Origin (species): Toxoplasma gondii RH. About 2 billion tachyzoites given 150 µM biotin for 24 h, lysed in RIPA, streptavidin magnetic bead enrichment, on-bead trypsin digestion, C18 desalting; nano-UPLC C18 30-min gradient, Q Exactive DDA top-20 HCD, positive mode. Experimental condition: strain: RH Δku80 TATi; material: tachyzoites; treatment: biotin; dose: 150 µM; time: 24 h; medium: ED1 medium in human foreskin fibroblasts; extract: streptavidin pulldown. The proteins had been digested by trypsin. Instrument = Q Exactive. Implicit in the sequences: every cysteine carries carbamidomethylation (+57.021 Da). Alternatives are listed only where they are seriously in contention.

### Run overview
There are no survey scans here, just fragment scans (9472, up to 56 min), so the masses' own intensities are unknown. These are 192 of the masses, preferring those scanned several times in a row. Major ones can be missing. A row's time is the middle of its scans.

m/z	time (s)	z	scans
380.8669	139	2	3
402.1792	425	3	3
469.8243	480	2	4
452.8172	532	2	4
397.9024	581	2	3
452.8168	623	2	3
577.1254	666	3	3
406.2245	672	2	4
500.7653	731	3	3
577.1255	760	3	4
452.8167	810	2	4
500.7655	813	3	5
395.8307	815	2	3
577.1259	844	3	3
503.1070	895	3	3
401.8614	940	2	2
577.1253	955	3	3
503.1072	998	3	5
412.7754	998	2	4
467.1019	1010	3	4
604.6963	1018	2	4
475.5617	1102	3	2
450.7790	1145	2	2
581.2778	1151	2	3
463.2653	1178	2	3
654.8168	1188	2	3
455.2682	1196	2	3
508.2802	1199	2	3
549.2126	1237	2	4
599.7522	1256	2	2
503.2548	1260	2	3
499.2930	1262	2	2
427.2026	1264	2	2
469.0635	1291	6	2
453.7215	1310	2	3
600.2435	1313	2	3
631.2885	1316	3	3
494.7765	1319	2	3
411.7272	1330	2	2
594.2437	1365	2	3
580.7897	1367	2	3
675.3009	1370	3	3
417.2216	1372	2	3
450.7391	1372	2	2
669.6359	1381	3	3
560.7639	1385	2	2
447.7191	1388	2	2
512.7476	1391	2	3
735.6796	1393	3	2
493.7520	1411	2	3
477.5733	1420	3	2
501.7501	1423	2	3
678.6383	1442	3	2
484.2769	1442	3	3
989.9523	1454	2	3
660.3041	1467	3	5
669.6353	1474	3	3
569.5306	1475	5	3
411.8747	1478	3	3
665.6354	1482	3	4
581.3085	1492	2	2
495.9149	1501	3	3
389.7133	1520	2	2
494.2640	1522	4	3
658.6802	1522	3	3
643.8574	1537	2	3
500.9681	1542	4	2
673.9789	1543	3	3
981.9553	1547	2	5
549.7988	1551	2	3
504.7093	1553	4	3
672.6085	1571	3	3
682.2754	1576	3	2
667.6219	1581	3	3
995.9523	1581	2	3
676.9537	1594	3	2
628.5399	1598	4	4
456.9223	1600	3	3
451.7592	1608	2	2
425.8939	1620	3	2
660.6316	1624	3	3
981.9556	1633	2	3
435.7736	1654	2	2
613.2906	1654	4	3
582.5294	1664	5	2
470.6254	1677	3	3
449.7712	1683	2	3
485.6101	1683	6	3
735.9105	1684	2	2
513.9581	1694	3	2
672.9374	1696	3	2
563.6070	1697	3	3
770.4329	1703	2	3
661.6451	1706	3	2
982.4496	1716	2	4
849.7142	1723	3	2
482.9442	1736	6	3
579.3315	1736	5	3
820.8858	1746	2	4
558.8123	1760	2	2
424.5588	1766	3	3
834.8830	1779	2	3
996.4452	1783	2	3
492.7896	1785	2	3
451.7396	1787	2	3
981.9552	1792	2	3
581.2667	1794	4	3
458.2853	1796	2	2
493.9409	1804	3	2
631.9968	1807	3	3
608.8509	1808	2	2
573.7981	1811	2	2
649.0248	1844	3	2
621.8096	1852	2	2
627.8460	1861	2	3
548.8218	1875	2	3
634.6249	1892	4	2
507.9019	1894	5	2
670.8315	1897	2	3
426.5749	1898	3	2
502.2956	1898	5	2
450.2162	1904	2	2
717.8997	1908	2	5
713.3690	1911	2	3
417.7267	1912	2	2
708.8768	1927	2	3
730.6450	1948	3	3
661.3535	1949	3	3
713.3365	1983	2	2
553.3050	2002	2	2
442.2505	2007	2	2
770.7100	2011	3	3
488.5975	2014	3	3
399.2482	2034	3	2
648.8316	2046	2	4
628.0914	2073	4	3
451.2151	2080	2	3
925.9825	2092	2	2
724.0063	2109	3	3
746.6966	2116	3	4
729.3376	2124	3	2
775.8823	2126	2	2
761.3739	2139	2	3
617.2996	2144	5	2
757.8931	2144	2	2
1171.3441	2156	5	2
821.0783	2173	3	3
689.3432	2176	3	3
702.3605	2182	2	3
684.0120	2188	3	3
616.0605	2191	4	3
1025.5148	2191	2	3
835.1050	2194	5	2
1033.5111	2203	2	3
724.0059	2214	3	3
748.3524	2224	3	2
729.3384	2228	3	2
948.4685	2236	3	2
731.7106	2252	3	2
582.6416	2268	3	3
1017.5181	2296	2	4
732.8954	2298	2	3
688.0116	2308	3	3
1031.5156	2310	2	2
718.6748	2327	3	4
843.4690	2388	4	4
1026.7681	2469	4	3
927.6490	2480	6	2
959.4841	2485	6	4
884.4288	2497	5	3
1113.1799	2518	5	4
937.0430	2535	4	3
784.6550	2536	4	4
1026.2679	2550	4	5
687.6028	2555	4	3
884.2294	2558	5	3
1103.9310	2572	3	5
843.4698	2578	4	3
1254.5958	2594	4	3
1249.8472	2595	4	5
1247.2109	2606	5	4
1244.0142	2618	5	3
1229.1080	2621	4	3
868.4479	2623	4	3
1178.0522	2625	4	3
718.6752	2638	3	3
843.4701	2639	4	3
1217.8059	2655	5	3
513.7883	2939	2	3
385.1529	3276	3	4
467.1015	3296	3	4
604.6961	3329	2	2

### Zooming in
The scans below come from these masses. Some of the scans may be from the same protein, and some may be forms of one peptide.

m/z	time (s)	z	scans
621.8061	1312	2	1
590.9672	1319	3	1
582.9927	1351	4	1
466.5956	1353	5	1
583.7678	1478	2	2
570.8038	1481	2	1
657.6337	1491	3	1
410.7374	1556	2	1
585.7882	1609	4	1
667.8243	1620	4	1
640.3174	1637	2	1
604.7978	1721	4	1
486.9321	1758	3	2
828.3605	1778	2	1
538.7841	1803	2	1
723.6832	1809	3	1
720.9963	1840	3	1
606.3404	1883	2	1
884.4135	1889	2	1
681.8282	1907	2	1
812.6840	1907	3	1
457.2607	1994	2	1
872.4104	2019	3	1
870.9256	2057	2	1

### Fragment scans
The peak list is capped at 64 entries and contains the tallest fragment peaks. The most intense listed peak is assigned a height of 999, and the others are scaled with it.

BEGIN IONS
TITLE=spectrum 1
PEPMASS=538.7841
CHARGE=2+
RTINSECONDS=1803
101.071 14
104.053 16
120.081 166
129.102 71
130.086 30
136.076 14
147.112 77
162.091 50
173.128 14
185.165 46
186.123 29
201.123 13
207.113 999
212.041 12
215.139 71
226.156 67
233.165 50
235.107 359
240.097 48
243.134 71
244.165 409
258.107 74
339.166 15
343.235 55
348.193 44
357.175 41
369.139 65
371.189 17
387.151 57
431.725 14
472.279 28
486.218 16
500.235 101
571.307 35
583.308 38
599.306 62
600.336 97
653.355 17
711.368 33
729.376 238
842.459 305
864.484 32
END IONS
Explained peaks:
y(1) +K 147.11
y(2) +P 244.17
y(3) +V 343.24
y(4) +E 472.28
y(5) +Q 600.34
y(6) +E 729.38
y(7) +L 842.46
b(2) +SF 235.11
b(3) +L 348.19
y(1)-H2O 129.10
y(1)-NH3 130.09
y(2)-H2O 226.16
y(5)-NH3 583.31
y(6)-H2O 711.37
a(2) 207.11
internal LE-CO 215.14
internal EQ-H2O 240.10
internal LE 243.13
internal EQ 258.11
internal QEV-H2O 339.17
internal QEV 357.18
internal EQE-H2O 369.14
internal LEQ 371.19
internal EQE 387.15
internal EQEV 486.22
internal LEQE 500.24
imm Q 101.07
imm F 120.08
Candidate: SFLEQEVPK [99%]
Source protein: Protein kinase (TGRH88_075390, A0A7J6K3F8)

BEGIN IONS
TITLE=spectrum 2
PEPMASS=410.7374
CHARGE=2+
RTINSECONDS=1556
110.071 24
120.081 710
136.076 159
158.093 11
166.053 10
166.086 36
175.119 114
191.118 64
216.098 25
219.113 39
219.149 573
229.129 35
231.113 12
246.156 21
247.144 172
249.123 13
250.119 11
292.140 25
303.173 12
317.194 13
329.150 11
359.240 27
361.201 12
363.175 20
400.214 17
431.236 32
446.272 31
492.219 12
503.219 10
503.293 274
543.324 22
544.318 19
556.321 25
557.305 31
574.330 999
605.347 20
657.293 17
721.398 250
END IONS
Explained peaks:
y(1) +R 175.12
y(2) +A 246.16
y(3) +L 359.24
y(4) +S 446.27
y(5) +G 503.29
y(6) +A 574.33
y(7) +F 721.40
y(7)^2+ 361.20
b(2) +VF 247.14
y(1)-NH3 158.09
y(6)-H2O 556.32
b(6)-H2O 557.31
a(2) 219.15
internal FA-CO 191.12
internal AGS 216.10
internal FA 219.11
imm F 120.08
Candidate: VFAGSLAR [99%]
Source protein: Protein kinase (TGRH88_075390, A0A7J6K3F8)

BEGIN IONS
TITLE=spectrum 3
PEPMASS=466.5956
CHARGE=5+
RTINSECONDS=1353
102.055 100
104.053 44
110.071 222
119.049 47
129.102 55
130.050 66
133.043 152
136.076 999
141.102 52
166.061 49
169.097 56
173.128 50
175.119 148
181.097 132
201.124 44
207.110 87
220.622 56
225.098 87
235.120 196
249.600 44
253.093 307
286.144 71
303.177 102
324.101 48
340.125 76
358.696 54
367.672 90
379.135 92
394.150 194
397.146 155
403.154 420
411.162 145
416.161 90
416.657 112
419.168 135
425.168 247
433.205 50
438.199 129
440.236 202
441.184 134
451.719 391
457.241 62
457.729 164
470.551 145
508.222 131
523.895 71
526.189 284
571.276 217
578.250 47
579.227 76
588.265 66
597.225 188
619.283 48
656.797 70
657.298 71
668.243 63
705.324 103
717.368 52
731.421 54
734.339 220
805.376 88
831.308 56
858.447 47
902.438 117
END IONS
Explained peaks:
y(1) +R 175.12
y(2) +Q 303.18
y(3) +H 440.24
y(3)^2+ 220.62
y(4) +M 571.28
y(4)^2+ 286.14
y(5) +Y 734.34
y(5)^2+ 367.67
y(6) +A 805.38
y(7) +P 902.44
y(7)^2+ 451.72
y(10)^2+ +SAD 588.27
y(11)^2+ +H 656.80
y(11)^3+ 438.20
y(12)^2+ +P 705.32
y(12)^3+ 470.55
y(13)^3+ +C 523.90
y(14)^3+ +Y 578.25
b(2) +DH 253.09
b(3) +S 340.13
b(4) +G 397.15
b(5) +E 526.19
b(6) +A 597.23
b(4)-H2O 379.14
a(2) 225.10
internal PA-CO 141.10
internal PA 169.10
internal PH 235.12
internal YC 324.10
internal HSGE 411.16
imm E 102.06
imm M 104.05
imm H 110.07
imm C(cam) 133.04
imm Y 136.08
y(11)^2+ iso1 657.30
Candidate: DHSGEAYCPHSADPAYMHQR [99%]
Source protein: Protein kinase (TGRH88_075390, A0A7J6K3F8)

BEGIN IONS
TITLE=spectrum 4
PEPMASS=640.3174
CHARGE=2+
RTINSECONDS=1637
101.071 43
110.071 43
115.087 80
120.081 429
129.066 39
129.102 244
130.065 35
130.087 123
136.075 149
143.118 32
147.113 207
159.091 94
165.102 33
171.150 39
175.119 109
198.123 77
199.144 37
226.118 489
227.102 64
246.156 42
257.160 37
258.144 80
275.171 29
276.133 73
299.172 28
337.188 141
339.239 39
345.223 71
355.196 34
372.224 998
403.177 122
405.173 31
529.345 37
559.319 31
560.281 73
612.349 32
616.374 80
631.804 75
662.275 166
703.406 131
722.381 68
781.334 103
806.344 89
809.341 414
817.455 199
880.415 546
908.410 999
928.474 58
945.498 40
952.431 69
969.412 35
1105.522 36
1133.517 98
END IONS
Explained peaks:
y(1) +K 147.11
y(2) +Q 275.17
y(3) +P 372.22
b(3) +RMD 403.18
b(5) +MQ 662.28
b(6) +F 809.34
b(6)^2+ 405.17
b(7) +V 908.41
b(9) +PQ 1133.52
y(1)-H2O 129.10
y(1)-NH3 130.09
y(2)-H2O 257.16
y(2)-NH3 258.14
y(3)-NH3 355.20
y(9)-H2O 1105.52
a(7) 880.42
prec-NH3^2+ 631.80
internal PQ-CO 198.12
internal PQ 226.12
internal QF 276.13
imm Q 101.07
imm F 120.08
Candidate: RMDMQFVPQK [99%]
Source protein: Protein kinase (TGRH88_075390, A0A7J6K3F8)

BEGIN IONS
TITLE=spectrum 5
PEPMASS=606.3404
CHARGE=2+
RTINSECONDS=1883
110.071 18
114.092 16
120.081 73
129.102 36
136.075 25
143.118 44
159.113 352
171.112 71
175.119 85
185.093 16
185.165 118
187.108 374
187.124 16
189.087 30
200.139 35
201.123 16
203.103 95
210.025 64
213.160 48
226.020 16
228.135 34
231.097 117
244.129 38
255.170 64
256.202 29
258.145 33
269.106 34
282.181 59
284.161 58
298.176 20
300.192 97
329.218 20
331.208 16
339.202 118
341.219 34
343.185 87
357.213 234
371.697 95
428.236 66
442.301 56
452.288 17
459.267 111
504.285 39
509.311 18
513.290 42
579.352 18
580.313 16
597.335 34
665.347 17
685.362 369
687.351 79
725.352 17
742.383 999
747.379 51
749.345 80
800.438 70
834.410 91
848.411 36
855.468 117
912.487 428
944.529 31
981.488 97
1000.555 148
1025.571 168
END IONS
Explained peaks:
y(1) +R 175.12
y(3) +GV 331.21
y(5) +GA 459.27
y(7) +PE 685.36
y(7)^2+ 343.19
y(8) +G 742.38
y(8)^2+ 371.70
y(9) +I 855.47
y(9)^2+ 428.24
y(10) +G 912.49
y(11) +L 1025.57
y(11)^2+ 513.29
b(2) +SV 187.11
b(3) +L 300.19
b(4) +G 357.21
y(8)-NH3 725.35
y(11)-H2O^2+ 504.29
b(3)-H2O 282.18
b(4)-H2O 339.20
b(5)-H2O 452.29
b(6)-H2O 509.31
a(2) 159.11
a(4) 329.22
prec-H2O^2+ 597.34
internal LG-CO 143.12
internal LG 171.11
internal VL-CO 185.17
internal VL 213.16
internal GIG 228.14
internal LGIG 341.22
Candidate: SVLGIGPEGAGVR [99%]
Source protein: Protein kinase (TGRH88_075390, A0A7J6K3F8)

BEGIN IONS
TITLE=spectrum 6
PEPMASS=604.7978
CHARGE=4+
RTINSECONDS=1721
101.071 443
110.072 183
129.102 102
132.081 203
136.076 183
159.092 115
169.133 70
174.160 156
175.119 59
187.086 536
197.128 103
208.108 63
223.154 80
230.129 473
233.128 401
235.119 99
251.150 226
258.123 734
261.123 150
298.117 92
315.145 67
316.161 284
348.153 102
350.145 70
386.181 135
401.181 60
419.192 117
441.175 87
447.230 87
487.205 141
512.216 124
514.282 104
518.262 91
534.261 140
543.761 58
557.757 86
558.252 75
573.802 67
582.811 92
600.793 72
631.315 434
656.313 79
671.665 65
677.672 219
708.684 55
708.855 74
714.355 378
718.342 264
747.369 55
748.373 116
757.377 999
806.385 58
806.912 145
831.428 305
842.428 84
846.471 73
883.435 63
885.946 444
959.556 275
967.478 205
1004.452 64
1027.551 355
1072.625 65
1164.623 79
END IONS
Explained peaks:
y(1) +R 175.12
y(4) +GTN 447.23
y(5) +S 534.26
y(6) +P 631.32
y(6)^2+ 316.16
y(7) +S 718.34
y(8) +L 831.43
y(10) +PV 1027.55
y(10)^2+ 514.28
y(11)^2+ +H 582.81
y(13)^2+ +HD 708.86
y(14)^2+ +P 757.38
y(15)^2+ +V 806.91
y(16)^2+ +A 842.43
y(17)^2+ +S 885.95
y(18)^2+ +Y 967.48
y(19)^3+ +P 677.67
b(2) +AW 258.12
b(3) +Q 386.18
y(11)-H2O^2+ 573.80
y(14)-H2O^2+ 748.37
a(2) 230.13
internal VP-CO 169.13
internal VP 197.13
internal PY-CO 233.13
internal PH 235.12
internal PY 261.12
internal WQ 315.15
internal PYS 348.15
internal PHD 350.15
internal PYSA 419.19
internal PHDH 487.21
internal PYSAV 518.26
imm Q 101.07
imm H 110.07
imm Y 136.08
imm W 159.09
Candidate: AWQPYSAVPHDHPVLSPSGTNR [99%]
Source protein: Protein kinase (TGRH88_075390, A0A7J6K3F8)

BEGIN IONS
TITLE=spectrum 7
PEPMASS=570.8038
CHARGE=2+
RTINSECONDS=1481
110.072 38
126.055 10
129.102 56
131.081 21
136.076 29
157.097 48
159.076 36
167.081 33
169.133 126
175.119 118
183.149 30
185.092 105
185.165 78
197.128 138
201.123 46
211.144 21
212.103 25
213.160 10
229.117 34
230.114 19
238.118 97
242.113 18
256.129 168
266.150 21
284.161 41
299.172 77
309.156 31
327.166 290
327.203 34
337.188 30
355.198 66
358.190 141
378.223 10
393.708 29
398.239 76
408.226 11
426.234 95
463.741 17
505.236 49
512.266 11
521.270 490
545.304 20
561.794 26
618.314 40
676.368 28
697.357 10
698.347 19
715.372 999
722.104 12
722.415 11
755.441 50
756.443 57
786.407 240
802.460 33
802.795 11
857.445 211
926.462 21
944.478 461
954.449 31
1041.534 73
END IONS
Explained peaks:
y(1) +R 175.12
y(4) +SQD 505.24
y(5) +L 618.31
y(6) +P 715.37
y(6)^2+ 358.19
y(7) +A 786.41
y(7)^2+ 393.71
y(8) +A 857.45
y(9) +S 944.48
y(10) +P 1041.53
y(10)^2+ 521.27
b(2) +VP 197.13
b(3) +S 284.16
b(4) +A 355.20
b(5) +A 426.23
y(6)-H2O 697.36
y(6)-NH3 698.35
y(9)-H2O 926.46
y(9)-H2O^2+ 463.74
y(10)-H2O^2+ 512.27
b(3)-H2O 266.15
b(4)-H2O 337.19
b(5)-H2O 408.23
a(2) 169.13
a(4) 327.20
a(5) 398.24
prec-H2O^2+ 561.79
internal SA-CO 131.08
internal PS-CO 157.10
internal SA 159.08
internal PS-H2O 167.08
internal PL-CO 183.15
internal PS 185.09
internal LS 201.12
internal PL 211.14
internal SAA-H2O 212.10
internal SAA 230.11
internal PSA-H2O 238.12
internal PSA 256.13
internal PSAA 327.17
Candidate: VPSAAPLSQDR [99%]
Source protein: Protein kinase (TGRH88_075390, A0A7J6K3F8)

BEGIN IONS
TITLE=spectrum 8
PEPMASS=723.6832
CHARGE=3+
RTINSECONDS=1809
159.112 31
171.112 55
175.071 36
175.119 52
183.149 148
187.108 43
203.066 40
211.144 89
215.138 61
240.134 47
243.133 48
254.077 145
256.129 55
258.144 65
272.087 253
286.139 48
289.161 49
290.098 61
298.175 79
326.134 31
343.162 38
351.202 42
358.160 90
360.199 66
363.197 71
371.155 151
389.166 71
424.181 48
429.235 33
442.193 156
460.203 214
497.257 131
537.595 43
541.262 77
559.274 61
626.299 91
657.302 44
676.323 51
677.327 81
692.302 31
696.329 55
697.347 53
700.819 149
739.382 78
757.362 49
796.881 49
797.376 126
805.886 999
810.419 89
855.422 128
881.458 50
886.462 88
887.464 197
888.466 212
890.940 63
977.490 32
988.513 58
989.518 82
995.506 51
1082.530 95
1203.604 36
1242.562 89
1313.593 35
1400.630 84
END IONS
Explained peaks:
y(1) +R 175.12
y(2) +N 289.16
y(3) +A 360.20
y(4) +H 497.26
y(5) +E 626.30
y(6) +L 739.38
y(7) +A 810.42
y(8) +A 881.46
y(9) +N 995.51
y(10) +S 1082.53
y(11) +C 1242.56
y(12) +A 1313.59
y(12)^2+ 657.30
y(13) +S 1400.63
y(13)^2+ 700.82
y(14)^2+ +L 757.36
y(15)^2+ +P 805.89
y(16)^2+ +V 855.42
y(17)^2+ +A 890.94
b(2) +DS 203.07
b(3) +S 290.10
b(4) +V 389.17
b(5) +A 460.20
b(6) +V 559.27
y(9)-H2O 977.49
y(13)-NH3^2+ 692.30
y(15)-H2O^2+ 796.88
y(15)-NH3^2+ 797.38
b(3)-H2O 272.09
b(4)-H2O 371.16
b(5)-H2O 442.19
b(6)-H2O 541.26
a(2) 175.07
internal SV-CO 159.11
internal VA 171.11
internal PL-CO 183.15
internal SV 187.11
internal PL 211.14
internal SVA-H2O 240.13
internal SVA 258.14
internal PLS 298.18
Candidate: DSSVAVPLSACSNAALEHANR [99%]
Source protein: Protein kinase (TGRH88_075390, A0A7J6K3F8)
Looks chimeric with: IEDVTPIPTDSTR (2+), giving b(2) 243.13, b(3) 358.16, y(3) 363.20, y(6) 676.32, y(8) 886.46

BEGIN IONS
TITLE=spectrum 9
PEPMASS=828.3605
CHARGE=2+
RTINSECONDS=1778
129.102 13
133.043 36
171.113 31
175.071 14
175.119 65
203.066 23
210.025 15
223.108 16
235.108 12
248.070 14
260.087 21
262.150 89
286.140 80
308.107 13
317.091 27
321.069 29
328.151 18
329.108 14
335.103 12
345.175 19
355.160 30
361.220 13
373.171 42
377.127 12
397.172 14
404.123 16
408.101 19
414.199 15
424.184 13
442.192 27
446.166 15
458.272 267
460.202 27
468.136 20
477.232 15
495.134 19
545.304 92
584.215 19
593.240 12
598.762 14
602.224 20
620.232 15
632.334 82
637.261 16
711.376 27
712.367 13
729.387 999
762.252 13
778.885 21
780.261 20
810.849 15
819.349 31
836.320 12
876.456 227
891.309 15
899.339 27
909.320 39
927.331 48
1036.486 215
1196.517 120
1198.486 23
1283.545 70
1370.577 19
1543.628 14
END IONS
Explained peaks:
y(1) +R 175.12
y(2) +S 262.15
y(3) +V 361.22
y(4) +P 458.27
y(5) +S 545.30
y(6) +S 632.33
y(7) +P 729.39
y(8) +F 876.46
y(9) +C 1036.49
y(10) +C 1196.52
y(10)^2+ 598.76
y(11) +S 1283.55
y(12) +S 1370.58
b(2) +LG 171.11
b(3) +D 286.14
b(4) +S 373.17
b(5) +S 460.20
b(6) +C 620.23
b(7) +C 780.26
b(8) +F 927.33
y(7)-H2O 711.38
y(7)-NH3 712.37
b(4)-H2O 355.16
b(5)-H2O 442.19
b(6)-H2O 602.22
b(7)-H2O 762.25
b(8)-H2O 909.32
a(4) 345.18
a(8) 899.34
prec-H2O^2+ 819.35
internal SS 175.07
internal DS 203.07
internal SC 248.07
internal GDS 260.09
internal CF 308.11
internal SSC-H2O 317.09
internal CC 321.07
internal SSC 335.10
internal SCC 408.10
internal CCF 468.14
internal SSCC 495.13
imm C(cam) 133.04
Candidate: LGDSSCCFPSSPVSR [99%]
Source protein: Protein kinase (TGRH88_075390, A0A7J6K3F8)

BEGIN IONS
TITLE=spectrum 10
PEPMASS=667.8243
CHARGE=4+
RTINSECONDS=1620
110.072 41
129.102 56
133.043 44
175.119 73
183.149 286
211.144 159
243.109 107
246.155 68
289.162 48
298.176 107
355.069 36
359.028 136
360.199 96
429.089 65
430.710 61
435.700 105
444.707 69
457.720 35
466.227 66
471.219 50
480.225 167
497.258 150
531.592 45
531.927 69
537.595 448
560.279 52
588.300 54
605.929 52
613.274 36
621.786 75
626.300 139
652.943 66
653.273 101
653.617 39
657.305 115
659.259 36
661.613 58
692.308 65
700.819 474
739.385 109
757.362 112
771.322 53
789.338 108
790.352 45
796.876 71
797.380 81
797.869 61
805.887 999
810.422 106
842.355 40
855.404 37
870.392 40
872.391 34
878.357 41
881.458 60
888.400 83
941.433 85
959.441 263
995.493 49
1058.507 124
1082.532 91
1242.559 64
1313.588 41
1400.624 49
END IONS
Against scan 8, the neutral mass is about 499.24 Da heavier. The peaks in common include that scan's y(9), y(10), y(11), y(12)^2+, y(13), y(13)^2+, y(14)^2+ and y(15)^2+. Moved by the same mass: that scan's b(3) to 789.34 (b(7) here), b(4) to 888.40 (b(8) here), b(5) to 959.44 (b(9) here), b(6) to 1058.51 (b(10) here).
Explained peaks:
y(1) +R 175.12
y(2) +N 289.16
y(3) +A 360.20
y(4) +H 497.26
y(5) +E 626.30
y(6) +L 739.39
y(7) +A 810.42
y(8) +A 881.46
y(9) +N 995.49
y(10) +S 1082.53
y(11) +C 1242.56
y(11)^2+ 621.79
y(12)^2+ +A 657.31
y(13) +S 1400.62
y(13)^2+ 700.82
y(14)^2+ +L 757.36
y(15)^2+ +P 805.89
y(15)^3+ 537.60
b(2) +NQ 243.11
b(7) 789.34
b(8) +V 888.40
b(8)^2+ 444.71
b(9) +A 959.44
b(9)^2+ 480.23
b(10) +V 1058.51
y(11)-NH3^2+ 613.27
y(13)-NH3^2+ 692.31
y(15)-H2O^2+ 796.88
y(15)-NH3^2+ 797.38
b(7)-H2O 771.32
b(8)-H2O 870.39
b(8)-H2O^2+ 435.70
b(9)-H2O 941.43
b(9)-H2O^2+ 471.22
internal PL-CO 183.15
internal PL 211.14
internal PLS 298.18
imm H 110.07
imm C(cam) 133.04
Candidate: NQEKDSSVAVPLSACSNAALEHANR [99%]
Source protein: Protein kinase (TGRH88_075390, A0A7J6K3F8)

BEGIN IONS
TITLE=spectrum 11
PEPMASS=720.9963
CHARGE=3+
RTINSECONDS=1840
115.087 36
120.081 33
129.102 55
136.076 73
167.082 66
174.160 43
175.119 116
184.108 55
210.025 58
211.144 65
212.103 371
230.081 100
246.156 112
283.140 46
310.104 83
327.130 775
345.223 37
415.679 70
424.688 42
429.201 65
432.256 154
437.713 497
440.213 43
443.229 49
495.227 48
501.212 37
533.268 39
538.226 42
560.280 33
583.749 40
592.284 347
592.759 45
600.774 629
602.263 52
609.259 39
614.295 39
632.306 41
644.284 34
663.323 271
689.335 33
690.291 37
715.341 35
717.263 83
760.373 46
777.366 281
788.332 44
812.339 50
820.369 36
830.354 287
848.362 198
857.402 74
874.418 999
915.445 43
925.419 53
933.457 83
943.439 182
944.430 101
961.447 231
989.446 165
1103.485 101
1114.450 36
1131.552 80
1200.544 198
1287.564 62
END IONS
Explained peaks:
y(1) +R 175.12
y(2) +A 246.16
y(3) +V 345.22
y(4) +S 432.26
y(5) +C 592.28
y(6) +A 663.32
y(7) +N 777.37
y(8) +P 874.42
y(8)^2+ 437.71
y(9) +D 989.45
y(9)^2+ 495.23
y(10) +N 1103.49
y(11) +P 1200.54
y(11)^2+ 600.77
b(2) +LP 211.14
b(4) +MT 443.23
b(6) +SC 690.29
b(8) +GT 848.36
b(9) +L 961.45
b(12) +PND 1287.56
y(8)-NH3^2+ 429.20
b(8)-H2O 830.35
b(9)-H2O 943.44
a(8) 820.37
a(9) 933.46
internal PN-CO 184.11
internal PN 212.10
internal PNA 283.14
internal PND 327.13
internal LPND 440.21
internal PNDPN 538.23
internal PNDPNA 609.26
Candidate: LPMTSCGTLPNDPNACSVAR [99%]
Source protein: Protein kinase (TGRH88_075390, A0A7J6K3F8)

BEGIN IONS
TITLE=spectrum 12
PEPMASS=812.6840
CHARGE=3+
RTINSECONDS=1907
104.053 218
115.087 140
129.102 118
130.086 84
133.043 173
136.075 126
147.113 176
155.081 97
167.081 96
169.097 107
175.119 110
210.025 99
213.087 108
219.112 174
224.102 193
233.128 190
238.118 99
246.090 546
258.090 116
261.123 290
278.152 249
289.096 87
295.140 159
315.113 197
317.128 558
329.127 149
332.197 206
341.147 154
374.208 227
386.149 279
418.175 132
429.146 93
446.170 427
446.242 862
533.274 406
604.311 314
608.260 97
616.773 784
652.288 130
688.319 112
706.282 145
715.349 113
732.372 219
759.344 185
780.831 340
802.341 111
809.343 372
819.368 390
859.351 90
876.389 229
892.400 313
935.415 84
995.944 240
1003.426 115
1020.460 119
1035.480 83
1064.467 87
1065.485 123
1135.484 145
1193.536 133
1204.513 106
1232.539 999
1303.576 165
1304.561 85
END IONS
Explained peaks:
y(1) +K 147.11
y(2) +M 278.15
y(4) +PA 446.24
y(5) +S 533.27
y(6) +A 604.31
y(7) +Q 732.37
y(8) +C 892.40
y(9) +Q 1020.46
y(10) +D 1135.48
y(11) +P 1232.54
y(11)^2+ 616.77
y(12) +A 1303.58
y(12)^2+ 652.29
y(14)^2+ +PC 780.83
y(15)^2+ +G 809.34
y(18)^2+ +PYL 995.94
b(2) +MN 246.09
b(3) +A 317.13
b(4) +E 446.17
b(6) +PY 706.28
b(7) +L 819.37
b(8) +G 876.39
b(11) +PCA 1204.51
y(1)-H2O 129.10
y(1)-NH3 130.09
y(2)-NH3 261.12
y(7)-NH3 715.35
y(9)-NH3 1003.43
y(11)-NH3^2+ 608.26
b(4)-NH3 429.15
b(7)-NH3 802.34
a(4) 418.18
internal GP 155.08
internal AP 169.10
internal PD 213.09
internal PC 258.09
internal QC 289.10
internal GPC 315.11
internal PCA 329.13
internal PDQ 341.15
internal PYL 374.21
internal GPCA 386.15
imm M 104.05
imm C(cam) 133.04
imm Y 136.08
Candidate: MNAEPYLGPCAPDQCQASPAMK [99%]
Source protein: Protein kinase (TGRH88_075390, A0A7J6K3F8)

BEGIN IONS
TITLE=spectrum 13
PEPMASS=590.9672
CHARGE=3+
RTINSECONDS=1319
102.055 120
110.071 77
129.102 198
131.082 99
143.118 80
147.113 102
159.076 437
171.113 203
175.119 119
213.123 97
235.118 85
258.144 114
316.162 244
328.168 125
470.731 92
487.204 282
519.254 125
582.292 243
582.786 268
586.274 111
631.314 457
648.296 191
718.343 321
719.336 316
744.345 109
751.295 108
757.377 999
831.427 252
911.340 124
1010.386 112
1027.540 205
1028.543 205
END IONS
Relative to scan 6, the neutral mass is about 645.28 Da lighter. Shared peaks include that scan's y(1), y(6), y(6)^2+, y(7), y(8), y(10) and y(14)^2+.
Explained peaks:
y(1) +R 175.12
y(6) 631.31
y(6)^2+ 316.16
y(7) +S 718.34
y(8) +L 831.43
y(10) +PV 1027.54
y(14)^2+ 757.38
b(2) +SA 159.08
b(3) +V 258.14
b(7) 744.35
b(9)^2+ +PV 470.73
a(2) 131.08
internal AV-CO 143.12
internal AV 171.11
internal PH 235.12
internal PHDH 487.20
imm H 110.07
y(10) iso1 1028.54
Candidate: SAVPHDHPVLSPSGTNR [90%]
Source protein: Protein kinase (TGRH88_075390, A0A7J6K3F8)

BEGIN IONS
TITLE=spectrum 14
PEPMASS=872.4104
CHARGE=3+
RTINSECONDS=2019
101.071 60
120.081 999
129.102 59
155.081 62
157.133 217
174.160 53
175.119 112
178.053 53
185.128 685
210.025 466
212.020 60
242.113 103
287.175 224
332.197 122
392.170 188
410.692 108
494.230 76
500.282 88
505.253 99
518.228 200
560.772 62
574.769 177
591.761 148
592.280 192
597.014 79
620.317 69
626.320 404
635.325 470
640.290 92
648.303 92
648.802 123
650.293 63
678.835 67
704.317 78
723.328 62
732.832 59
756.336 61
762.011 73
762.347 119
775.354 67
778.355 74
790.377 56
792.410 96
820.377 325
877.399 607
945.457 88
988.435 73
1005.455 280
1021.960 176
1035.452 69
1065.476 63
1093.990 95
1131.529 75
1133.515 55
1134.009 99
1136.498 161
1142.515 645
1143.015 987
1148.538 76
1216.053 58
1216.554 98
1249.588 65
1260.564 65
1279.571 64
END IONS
Explained peaks:
y(1) +R 175.12
y(3) +GC 392.17
y(4) +I 505.25
y(5) +S 592.28
y(6) +M 723.33
y(7) +P 820.38
y(7)^2+ 410.69
y(8) +G 877.40
y(9) +Q 1005.46
y(10) +M 1136.50
y(11) +L 1249.59
y(18)^2+ 1021.96
y(19)^2+ +S 1065.48
y(20)^2+ +G 1093.99
y(21)^2+ +P 1142.52
y(21)^3+ 762.01
y(22)^2+ +F 1216.05
b(2) +IA 185.13
b(3) +F 332.20
y(9)-NH3 988.44
y(9)-H2O^2+ 494.23
y(21)-H2O^2+ 1133.52
y(21)-NH3^2+ 1134.01
a(2) 157.13
internal PG 155.08
internal PGS 242.11
imm Q 101.07
imm F 120.08
y(21)^3+ iso1 762.35
y(21)^2+ iso1 1143.02
y(22)^2+ iso1 1216.55
Candidate: IAFPGSPSSHQQELMQGPMSIGCR [99%]
Source protein: Protein kinase (TGRH88_075390, A0A7J6K3F8)

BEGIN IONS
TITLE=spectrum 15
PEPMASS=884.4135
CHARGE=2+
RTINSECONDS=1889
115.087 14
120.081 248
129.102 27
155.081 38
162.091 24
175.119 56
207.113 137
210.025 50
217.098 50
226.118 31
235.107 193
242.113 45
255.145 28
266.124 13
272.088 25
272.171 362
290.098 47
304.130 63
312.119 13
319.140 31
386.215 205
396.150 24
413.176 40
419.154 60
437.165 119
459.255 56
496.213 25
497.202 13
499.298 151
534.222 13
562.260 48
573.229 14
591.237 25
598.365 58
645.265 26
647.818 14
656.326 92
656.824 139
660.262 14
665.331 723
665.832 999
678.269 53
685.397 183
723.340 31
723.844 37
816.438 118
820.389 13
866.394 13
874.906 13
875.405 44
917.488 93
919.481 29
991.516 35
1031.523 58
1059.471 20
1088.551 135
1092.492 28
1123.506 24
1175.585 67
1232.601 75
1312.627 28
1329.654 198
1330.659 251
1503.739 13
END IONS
Explained peaks:
y(1) +R 175.12
y(2) +P 272.17
y(3) +N 386.22
y(4) +L 499.30
y(5) +V 598.37
y(6) +S 685.40
y(7) +M 816.44
y(8) +T 917.49
y(9) +N 1031.52
y(10) +G 1088.55
y(11) +S 1175.59
y(12) +G 1232.60
y(13) +P 1329.65
y(13)^2+ 665.33
b(2) +FS 235.11
b(4) +SD 437.17
b(5) +P 534.22
b(6) +G 591.24
b(7) +S 678.27
y(2)-NH3 255.15
y(13)-NH3 1312.63
y(13)-H2O^2+ 656.33
y(13)-NH3^2+ 656.82
b(2)-H2O 217.10
b(3)-H2O 304.13
b(4)-H2O 419.15
b(6)-H2O 573.23
b(7)-H2O 660.26
a(2) 207.11
prec-NH3^2+ 874.91
internal PG 155.08
internal PGS 242.11
internal SSD-H2O 272.09
internal SSD 290.10
internal PGSGN 413.18
imm F 120.08
y(13)^2+ iso1 665.83
prec-NH3^2+ iso1 875.41
y(13) iso1 1330.66
Candidate: FSSDPGSGNTMSVLNPR via the M+2 peak [99%]
Source protein: Protein kinase (TGRH88_075390, A0A7J6K3F8)

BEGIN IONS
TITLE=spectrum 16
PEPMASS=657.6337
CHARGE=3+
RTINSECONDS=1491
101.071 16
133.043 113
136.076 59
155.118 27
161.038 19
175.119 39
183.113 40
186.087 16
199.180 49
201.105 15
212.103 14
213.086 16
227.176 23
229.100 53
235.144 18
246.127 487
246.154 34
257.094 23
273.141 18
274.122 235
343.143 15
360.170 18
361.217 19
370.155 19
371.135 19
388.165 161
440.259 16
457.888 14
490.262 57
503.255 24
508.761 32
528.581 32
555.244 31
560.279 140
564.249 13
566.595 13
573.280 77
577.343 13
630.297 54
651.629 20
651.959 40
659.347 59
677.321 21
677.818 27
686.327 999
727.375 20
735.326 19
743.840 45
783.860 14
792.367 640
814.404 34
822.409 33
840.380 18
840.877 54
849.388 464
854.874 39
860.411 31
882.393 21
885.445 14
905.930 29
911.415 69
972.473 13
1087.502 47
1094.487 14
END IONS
Explained peaks:
y(1) +R 175.12
y(3) +VS 361.22
y(4) +E 490.26
y(8) 860.41
y(9)^2+ +R 508.76
y(10)^2+ +E 573.28
y(12)^2+ +PE 686.33
y(13)^2+ +D 743.84
y(14)^2+ +P 792.37
y(14)^3+ 528.58
y(15)^2+ +N 849.39
y(15)^3+ 566.60
y(16)^2+ +L 905.93
b(2) +CL 274.12
b(3) +N 388.17
y(12)-H2O^2+ 677.32
y(12)-NH3^2+ 677.82
y(13)-NH3^2+ 735.33
y(14)-NH3^2+ 783.86
y(15)-H2O^2+ 840.38
y(15)-NH3^2+ 840.88
b(3)-H2O 370.16
b(3)-NH3 371.14
a(1) 133.04
a(2) 246.13
a(3) 360.17
prec-H2O^3+ 651.63
prec-NH3^3+ 651.96
internal NP 212.10
internal PD 213.09
Candidate: CLNPDPEERPSADEVSR [99%]
Source protein: Protein kinase (TGRH88_075390, A0A7J6K3F8)

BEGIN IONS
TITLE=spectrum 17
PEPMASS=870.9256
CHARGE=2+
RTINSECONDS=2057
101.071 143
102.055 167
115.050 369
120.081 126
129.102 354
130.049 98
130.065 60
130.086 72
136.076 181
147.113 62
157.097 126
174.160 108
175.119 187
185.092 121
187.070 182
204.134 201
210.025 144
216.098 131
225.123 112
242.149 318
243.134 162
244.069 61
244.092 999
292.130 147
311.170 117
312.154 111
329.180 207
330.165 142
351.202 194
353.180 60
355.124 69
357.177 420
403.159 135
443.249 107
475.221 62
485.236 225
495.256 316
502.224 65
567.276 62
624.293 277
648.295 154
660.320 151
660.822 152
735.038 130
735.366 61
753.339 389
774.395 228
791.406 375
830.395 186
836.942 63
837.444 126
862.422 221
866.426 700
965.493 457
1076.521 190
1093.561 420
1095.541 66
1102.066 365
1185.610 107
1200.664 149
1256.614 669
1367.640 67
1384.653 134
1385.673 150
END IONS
Explained peaks:
y(1) +K 147.11
y(2) +G 204.13
y(3) +F 351.20
y(5) +GS 495.26
y(6) +E 624.29
y(7) +E 753.34
y(8) +I 866.43
y(9) +V 965.49
y(10) +Q 1093.56
y(11) +Y 1256.61
b(2) +GG 115.05
b(3) +E 244.09
b(4) +L 357.18
b(5) +Q 485.24
b(6) +Y 648.30
y(1)-H2O 129.10
y(1)-NH3 130.09
y(10)-NH3 1076.52
y(12)-NH3 1367.64
a(3) 216.10
a(4) 329.18
internal GE 187.07
internal EL-H2O 225.12
internal LQ 242.15
internal EL 243.13
internal QY 292.13
imm Q 101.07
imm E 102.06
imm F 120.08
imm Y 136.08
Candidate: GGELQYQVIEEGSFGK [99%]
Source protein: Protein kinase (TGRH88_075390, A0A7J6K3F8)

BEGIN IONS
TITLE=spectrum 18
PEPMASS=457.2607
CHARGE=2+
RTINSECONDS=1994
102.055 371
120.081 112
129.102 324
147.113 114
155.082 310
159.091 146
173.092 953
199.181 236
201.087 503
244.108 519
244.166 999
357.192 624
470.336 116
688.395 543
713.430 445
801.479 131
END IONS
Explained peaks:
y(1) +K 147.11
y(2) +P 244.17
y(4) +LL 470.34
y(6) +GW 713.43
b(2) +AE 201.09
y(1)-H2O 129.10
a(2) 173.09
internal GW 244.11
internal GWL 357.19
imm E 102.06
imm W 159.09
Candidate: AEGWLLPK [99%]
Source protein: Protein kinase (TGRH88_075390, A0A7J6K3F8)

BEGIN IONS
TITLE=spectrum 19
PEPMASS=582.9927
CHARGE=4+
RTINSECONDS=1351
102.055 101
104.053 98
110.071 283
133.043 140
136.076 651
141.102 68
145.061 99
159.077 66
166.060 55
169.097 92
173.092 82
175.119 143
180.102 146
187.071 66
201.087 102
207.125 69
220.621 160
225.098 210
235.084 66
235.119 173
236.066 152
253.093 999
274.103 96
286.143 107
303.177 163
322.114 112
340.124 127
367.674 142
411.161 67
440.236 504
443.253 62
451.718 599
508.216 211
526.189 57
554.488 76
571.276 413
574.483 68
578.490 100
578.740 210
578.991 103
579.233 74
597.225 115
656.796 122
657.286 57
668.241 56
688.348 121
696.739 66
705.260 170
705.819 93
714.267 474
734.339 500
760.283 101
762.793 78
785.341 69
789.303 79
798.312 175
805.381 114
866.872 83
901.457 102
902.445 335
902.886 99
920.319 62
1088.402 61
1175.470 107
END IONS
The same neutral mass as scan 3, in a different charge state and at about the same time. The peaks in common include scan 3's y(3)^2+, y(4), y(4)^2+, y(5), y(5)^2+, y(6), y(7)^2+ and y(11)^2+.
Explained peaks:
y(1) +R 175.12
y(2) +Q 303.18
y(3) +H 440.24
y(3)^2+ 220.62
y(4) +M 571.28
y(4)^2+ 286.14
y(5) +Y 734.34
y(5)^2+ 367.67
y(6) +A 805.38
y(7)^2+ +P 451.72
y(11)^2+ 656.80
y(13)^2+ +CP 785.34
y(14)^2+ +Y 866.87
b(2) +DH 253.09
b(3) +S 340.12
b(5) +GE 526.19
b(6) +A 597.23
b(7) +Y 760.28
b(8) +C 920.32
b(13)^2+ 714.27
b(14)^2+ +P 762.79
b(15)^2+ +A 798.31
b(2)-H2O 235.08
b(3)-H2O 322.11
b(13)-H2O^2+ 705.26
b(15)-H2O^2+ 789.30
a(2) 225.10
prec-H2O^4+ 578.49
prec-NH3^4+ 578.74
internal PA-CO 141.10
internal SG 145.06
internal SA 159.08
internal PA 169.10
internal EA-CO 173.09
internal GE 187.07
internal EA 201.09
internal PH-CO 207.13
internal PH 235.12
internal SGE 274.10
internal HSGE 411.16
internal PHSAD 508.22
imm E 102.06
imm M 104.05
imm H 110.07
imm C(cam) 133.04
imm Y 136.08
prec-NH3^4+ iso1 578.99
Candidate: DHSGEAYCPHSADPAYMHQR [99%]
Source protein: Protein kinase (TGRH88_075390, A0A7J6K3F8)

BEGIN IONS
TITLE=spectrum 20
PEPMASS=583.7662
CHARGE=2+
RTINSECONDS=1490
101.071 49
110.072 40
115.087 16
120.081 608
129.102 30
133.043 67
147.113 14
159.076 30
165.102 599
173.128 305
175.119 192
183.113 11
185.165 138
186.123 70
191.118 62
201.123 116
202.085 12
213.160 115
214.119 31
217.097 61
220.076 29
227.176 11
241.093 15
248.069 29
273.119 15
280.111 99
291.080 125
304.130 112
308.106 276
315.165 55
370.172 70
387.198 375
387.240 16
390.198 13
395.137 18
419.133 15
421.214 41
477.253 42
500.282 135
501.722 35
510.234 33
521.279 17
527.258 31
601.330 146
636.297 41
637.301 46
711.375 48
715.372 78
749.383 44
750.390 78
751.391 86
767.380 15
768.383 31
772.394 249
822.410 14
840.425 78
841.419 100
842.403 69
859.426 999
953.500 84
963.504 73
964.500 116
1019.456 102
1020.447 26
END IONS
Explained peaks:
y(1) +R 175.12
y(3) +PD 387.20
y(4) +L 500.28
y(5) +T 601.33
y(6) +N 715.37
y(7) +G 772.39
y(8) +S 859.43
y(9) +C 1019.46
y(9)^2+ 510.23
b(2) +FC 308.11
b(3) +S 395.14
y(2)-NH3 273.12
y(3)-NH3 370.17
y(8)-H2O 841.42
y(8)-NH3 842.40
y(8)-H2O^2+ 421.21
y(9)-NH3^2+ 501.72
a(2) 280.11
internal CS-CO 220.08
internal CS 248.07
internal CSGN 419.13
imm F 120.08
imm C(cam) 133.04
Candidate: FCSGNTLPDR [99%]
Source protein: Protein kinase (TGRH88_075390, A0A7J6K3F8)

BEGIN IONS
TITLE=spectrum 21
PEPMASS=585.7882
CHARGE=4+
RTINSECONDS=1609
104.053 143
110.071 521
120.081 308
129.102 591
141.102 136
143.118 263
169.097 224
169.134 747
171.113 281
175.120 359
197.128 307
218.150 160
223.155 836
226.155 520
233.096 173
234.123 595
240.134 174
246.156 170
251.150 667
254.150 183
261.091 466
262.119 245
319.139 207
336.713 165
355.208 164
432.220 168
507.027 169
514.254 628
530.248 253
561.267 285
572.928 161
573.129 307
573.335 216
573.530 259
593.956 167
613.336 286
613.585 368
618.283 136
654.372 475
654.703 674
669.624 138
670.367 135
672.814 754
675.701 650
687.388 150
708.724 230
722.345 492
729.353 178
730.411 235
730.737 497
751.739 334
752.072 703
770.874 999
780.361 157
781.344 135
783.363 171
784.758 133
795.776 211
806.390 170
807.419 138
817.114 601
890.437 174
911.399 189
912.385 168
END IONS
Explained peaks:
y(2) +AK 218.15
y(3) +H 355.21
y(9)^2+ 530.25
y(12)^2+ +GLD 672.81
y(13)^2+ +V 722.35
y(14)^2+ +P 770.87
y(14)^3+ 514.25
y(15)^2+ +A 806.39
y(17)^2+ +PA 890.44
y(17)^3+ 593.96
b(2) +NF 262.12
b(3) +G 319.14
b(4) +L 432.22
b(5) +E 561.27
b(7) +PA 729.35
y(1)-H2O 129.10
b(8)-NH3 783.36
a(2) 234.12
internal PAA 240.13
internal PVG 254.15
imm M 104.05
imm H 110.07
imm F 120.08
Candidate: NFGLEPAAPVGLDGHNQHMHAK [99%]
Source protein: Protein kinase (TGRH88_075390, A0A7J6K3F8)

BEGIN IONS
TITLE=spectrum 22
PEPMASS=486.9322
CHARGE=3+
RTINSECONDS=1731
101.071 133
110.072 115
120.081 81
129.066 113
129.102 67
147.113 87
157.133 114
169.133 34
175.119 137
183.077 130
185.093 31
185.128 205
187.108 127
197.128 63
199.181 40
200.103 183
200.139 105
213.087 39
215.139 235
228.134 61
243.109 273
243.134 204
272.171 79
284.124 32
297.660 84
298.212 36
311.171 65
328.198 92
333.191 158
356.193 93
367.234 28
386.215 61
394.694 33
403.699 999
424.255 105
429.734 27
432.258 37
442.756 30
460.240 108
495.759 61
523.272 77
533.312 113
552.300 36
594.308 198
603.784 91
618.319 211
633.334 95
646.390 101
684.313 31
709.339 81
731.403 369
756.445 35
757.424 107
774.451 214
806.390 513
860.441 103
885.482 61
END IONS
Explained peaks:
y(1) +R 175.12
y(2) +P 272.17
y(3) +N 386.22
y(4) +H 523.27
y(5) +A 594.31
y(5)^2+ 297.66
y(6) +D 709.34
y(7) +P 806.39
y(7)^2+ 403.70
y(8)^2+ +L 460.24
y(9)^2+ +A 495.76
y(10)^2+ +I 552.30
b(2) +GA 129.07
b(3) +N 243.11
b(4) +L 356.19
y(7)-H2O^2+ 394.69
a(2) 101.07
a(4) 328.20
internal IA-CO 157.13
internal PD-CO 185.09
internal IA 185.13
internal NL-CO 200.14
internal PD 213.09
internal NL 228.13
internal PDA 284.12
internal LIA 298.21
imm H 110.07
Candidate: GANLIALPDAHNPR [99%]
Source protein: Protein kinase (TGRH88_075390, A0A7J6K3F8)

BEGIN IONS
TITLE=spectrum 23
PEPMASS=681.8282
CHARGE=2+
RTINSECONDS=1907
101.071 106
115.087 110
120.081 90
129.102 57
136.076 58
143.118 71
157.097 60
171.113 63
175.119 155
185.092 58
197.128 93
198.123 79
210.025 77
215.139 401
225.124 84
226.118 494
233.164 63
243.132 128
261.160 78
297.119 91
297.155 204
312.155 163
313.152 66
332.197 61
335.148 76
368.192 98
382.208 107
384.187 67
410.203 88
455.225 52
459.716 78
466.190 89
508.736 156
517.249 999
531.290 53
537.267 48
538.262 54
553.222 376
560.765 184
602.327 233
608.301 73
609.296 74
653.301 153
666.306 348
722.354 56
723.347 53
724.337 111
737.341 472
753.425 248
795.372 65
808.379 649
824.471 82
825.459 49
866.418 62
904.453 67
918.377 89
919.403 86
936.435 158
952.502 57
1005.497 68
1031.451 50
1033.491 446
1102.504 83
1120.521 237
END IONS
Explained peaks:
y(1) +R 175.12
y(2) +C 335.15
y(3) +M 466.19
y(4) +S 553.22
y(5) +L 666.31
y(6) +A 737.34
y(7) +A 808.38
y(8) +Q 936.44
y(9) +P 1033.49
y(9)^2+ 517.25
y(10) +S 1120.52
y(10)^2+ 560.77
b(2) +EI 243.13
y(8)-NH3 919.40
y(8)-H2O^2+ 459.72
y(9)-NH3^2+ 508.74
y(10)-H2O 1102.50
b(2)-H2O 225.12
b(3)-H2O 312.16
b(5)-H2O 537.27
b(6)-H2O 608.30
a(2) 215.14
internal SP-CO 157.10
internal SP 185.09
internal PQ-CO 198.12
internal PQ 226.12
internal PQA 297.16
internal SPQ 313.15
internal PQAA 368.19
internal SPQA 384.19
imm Q 101.07
Candidate: EISPQAALSMCR [99%]
Source protein: Protein kinase (TGRH88_075390, A0A7J6K3F8)

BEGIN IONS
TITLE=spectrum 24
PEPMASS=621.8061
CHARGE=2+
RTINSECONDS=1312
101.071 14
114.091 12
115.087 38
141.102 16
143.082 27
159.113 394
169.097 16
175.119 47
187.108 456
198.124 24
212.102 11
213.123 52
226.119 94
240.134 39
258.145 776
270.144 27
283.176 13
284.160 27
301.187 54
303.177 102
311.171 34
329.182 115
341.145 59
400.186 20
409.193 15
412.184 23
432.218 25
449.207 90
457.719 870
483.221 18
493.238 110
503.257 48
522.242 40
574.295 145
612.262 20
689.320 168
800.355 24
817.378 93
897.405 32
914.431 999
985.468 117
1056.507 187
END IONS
Explained peaks:
y(1) +R 175.12
y(2) +Q 303.18
y(3) +E 432.22
y(4) +A 503.26
y(5) +A 574.30
y(6) +D 689.32
y(7) +Q 817.38
y(7)^2+ 409.19
y(8) +P 914.43
y(8)^2+ 457.72
y(9) +A 985.47
y(9)^2+ 493.24
y(10) +A 1056.51
b(2) +SV 187.11
b(3) +A 258.15
b(4) +A 329.18
y(7)-NH3 800.36
y(7)-H2O^2+ 400.19
y(8)-NH3 897.41
y(8)-NH3^2+ 449.21
b(2)-H2O 169.10
b(3)-H2O 240.13
b(4)-H2O 311.17
a(2) 159.11
a(4) 301.19
internal AA-CO 115.09
internal AA 143.08
internal PQ-CO 198.12
internal PQ 226.12
internal PQD 341.15
internal APQD 412.18
internal PQDAA 483.22
internal PQDAAE 612.26
imm Q 101.07
Candidate: SVAAPQDAAEQR [99%]
Source protein: Protein kinase (TGRH88_075390, A0A7J6K3F8)

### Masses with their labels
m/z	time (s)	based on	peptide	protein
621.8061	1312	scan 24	SVAAPQDAAEQR	Protein kinase (A0A7J6K3F8)
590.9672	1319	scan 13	SAVPHDHPVLSPSGTNR	Protein kinase (A0A7J6K3F8)
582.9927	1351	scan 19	DHSGEAYCPHSADPAYMHQR	Protein kinase (A0A7J6K3F8)
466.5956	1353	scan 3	DHSGEAYCPHSADPAYMHQR	Protein kinase (A0A7J6K3F8)
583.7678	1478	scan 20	FCSGNTLPDR	Protein kinase (A0A7J6K3F8)
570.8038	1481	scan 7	VPSAAPLSQDR	Protein kinase (A0A7J6K3F8)
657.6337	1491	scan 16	CLNPDPEERPSADEVSR	Protein kinase (A0A7J6K3F8)
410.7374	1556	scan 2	VFAGSLAR	Protein kinase (A0A7J6K3F8)
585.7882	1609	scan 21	NFGLEPAAPVGLDGHNQHMHAK	Protein kinase (A0A7J6K3F8)
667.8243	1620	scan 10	NQEKDSSVAVPLSACSNAALEHANR	Protein kinase (A0A7J6K3F8)
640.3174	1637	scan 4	RMDMQFVPQK	Protein kinase (A0A7J6K3F8)
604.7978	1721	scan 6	AWQPYSAVPHDHPVLSPSGTNR	Protein kinase (A0A7J6K3F8)
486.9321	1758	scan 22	GANLIALPDAHNPR	Protein kinase (A0A7J6K3F8)
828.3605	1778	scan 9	LGDSSCCFPSSPVSR	Protein kinase (A0A7J6K3F8)
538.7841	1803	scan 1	SFLEQEVPK	Protein kinase (A0A7J6K3F8)
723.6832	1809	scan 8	DSSVAVPLSACSNAALEHANR	Protein kinase (A0A7J6K3F8)
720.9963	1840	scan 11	LPMTSCGTLPNDPNACSVAR	Protein kinase (A0A7J6K3F8)
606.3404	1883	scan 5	SVLGIGPEGAGVR	Protein kinase (A0A7J6K3F8)
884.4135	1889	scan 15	FSSDPGSGNTMSVLNPR via the M+2 peak	Protein kinase (A0A7J6K3F8)
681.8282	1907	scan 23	EISPQAALSMCR	Protein kinase (A0A7J6K3F8)
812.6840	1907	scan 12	MNAEPYLGPCAPDQCQASPAMK	Protein kinase (A0A7J6K3F8)
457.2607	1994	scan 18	AEGWLLPK	Protein kinase (A0A7J6K3F8)
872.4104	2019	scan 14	IAFPGSPSSHQQELMQGPMSIGCR	Protein kinase (A0A7J6K3F8)
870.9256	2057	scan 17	GGELQYQVIEEGSFGK	Protein kinase (A0A7J6K3F8)

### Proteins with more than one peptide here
- Scans 1, 2, 3, 4, 5, 6, 7, 8, 9, 10, 11, 12, 13, 14, 15, 16, 17, 18, 19, 20, 21, 22, 23 and 24: 23 peptides of Protein kinase (TGRH88_075390, A0A7J6K3F8). These scans cover residues 18-39, 147-170, 197-206, 254-261, 308-322, 356-375, 464-488, 594-610, 712-735, 818-829, 999-1015, 1036-1056, 1064-1077, 1135-1165, 1211-1242, 1253-1274 and 1281-1293 of its 1318 residues.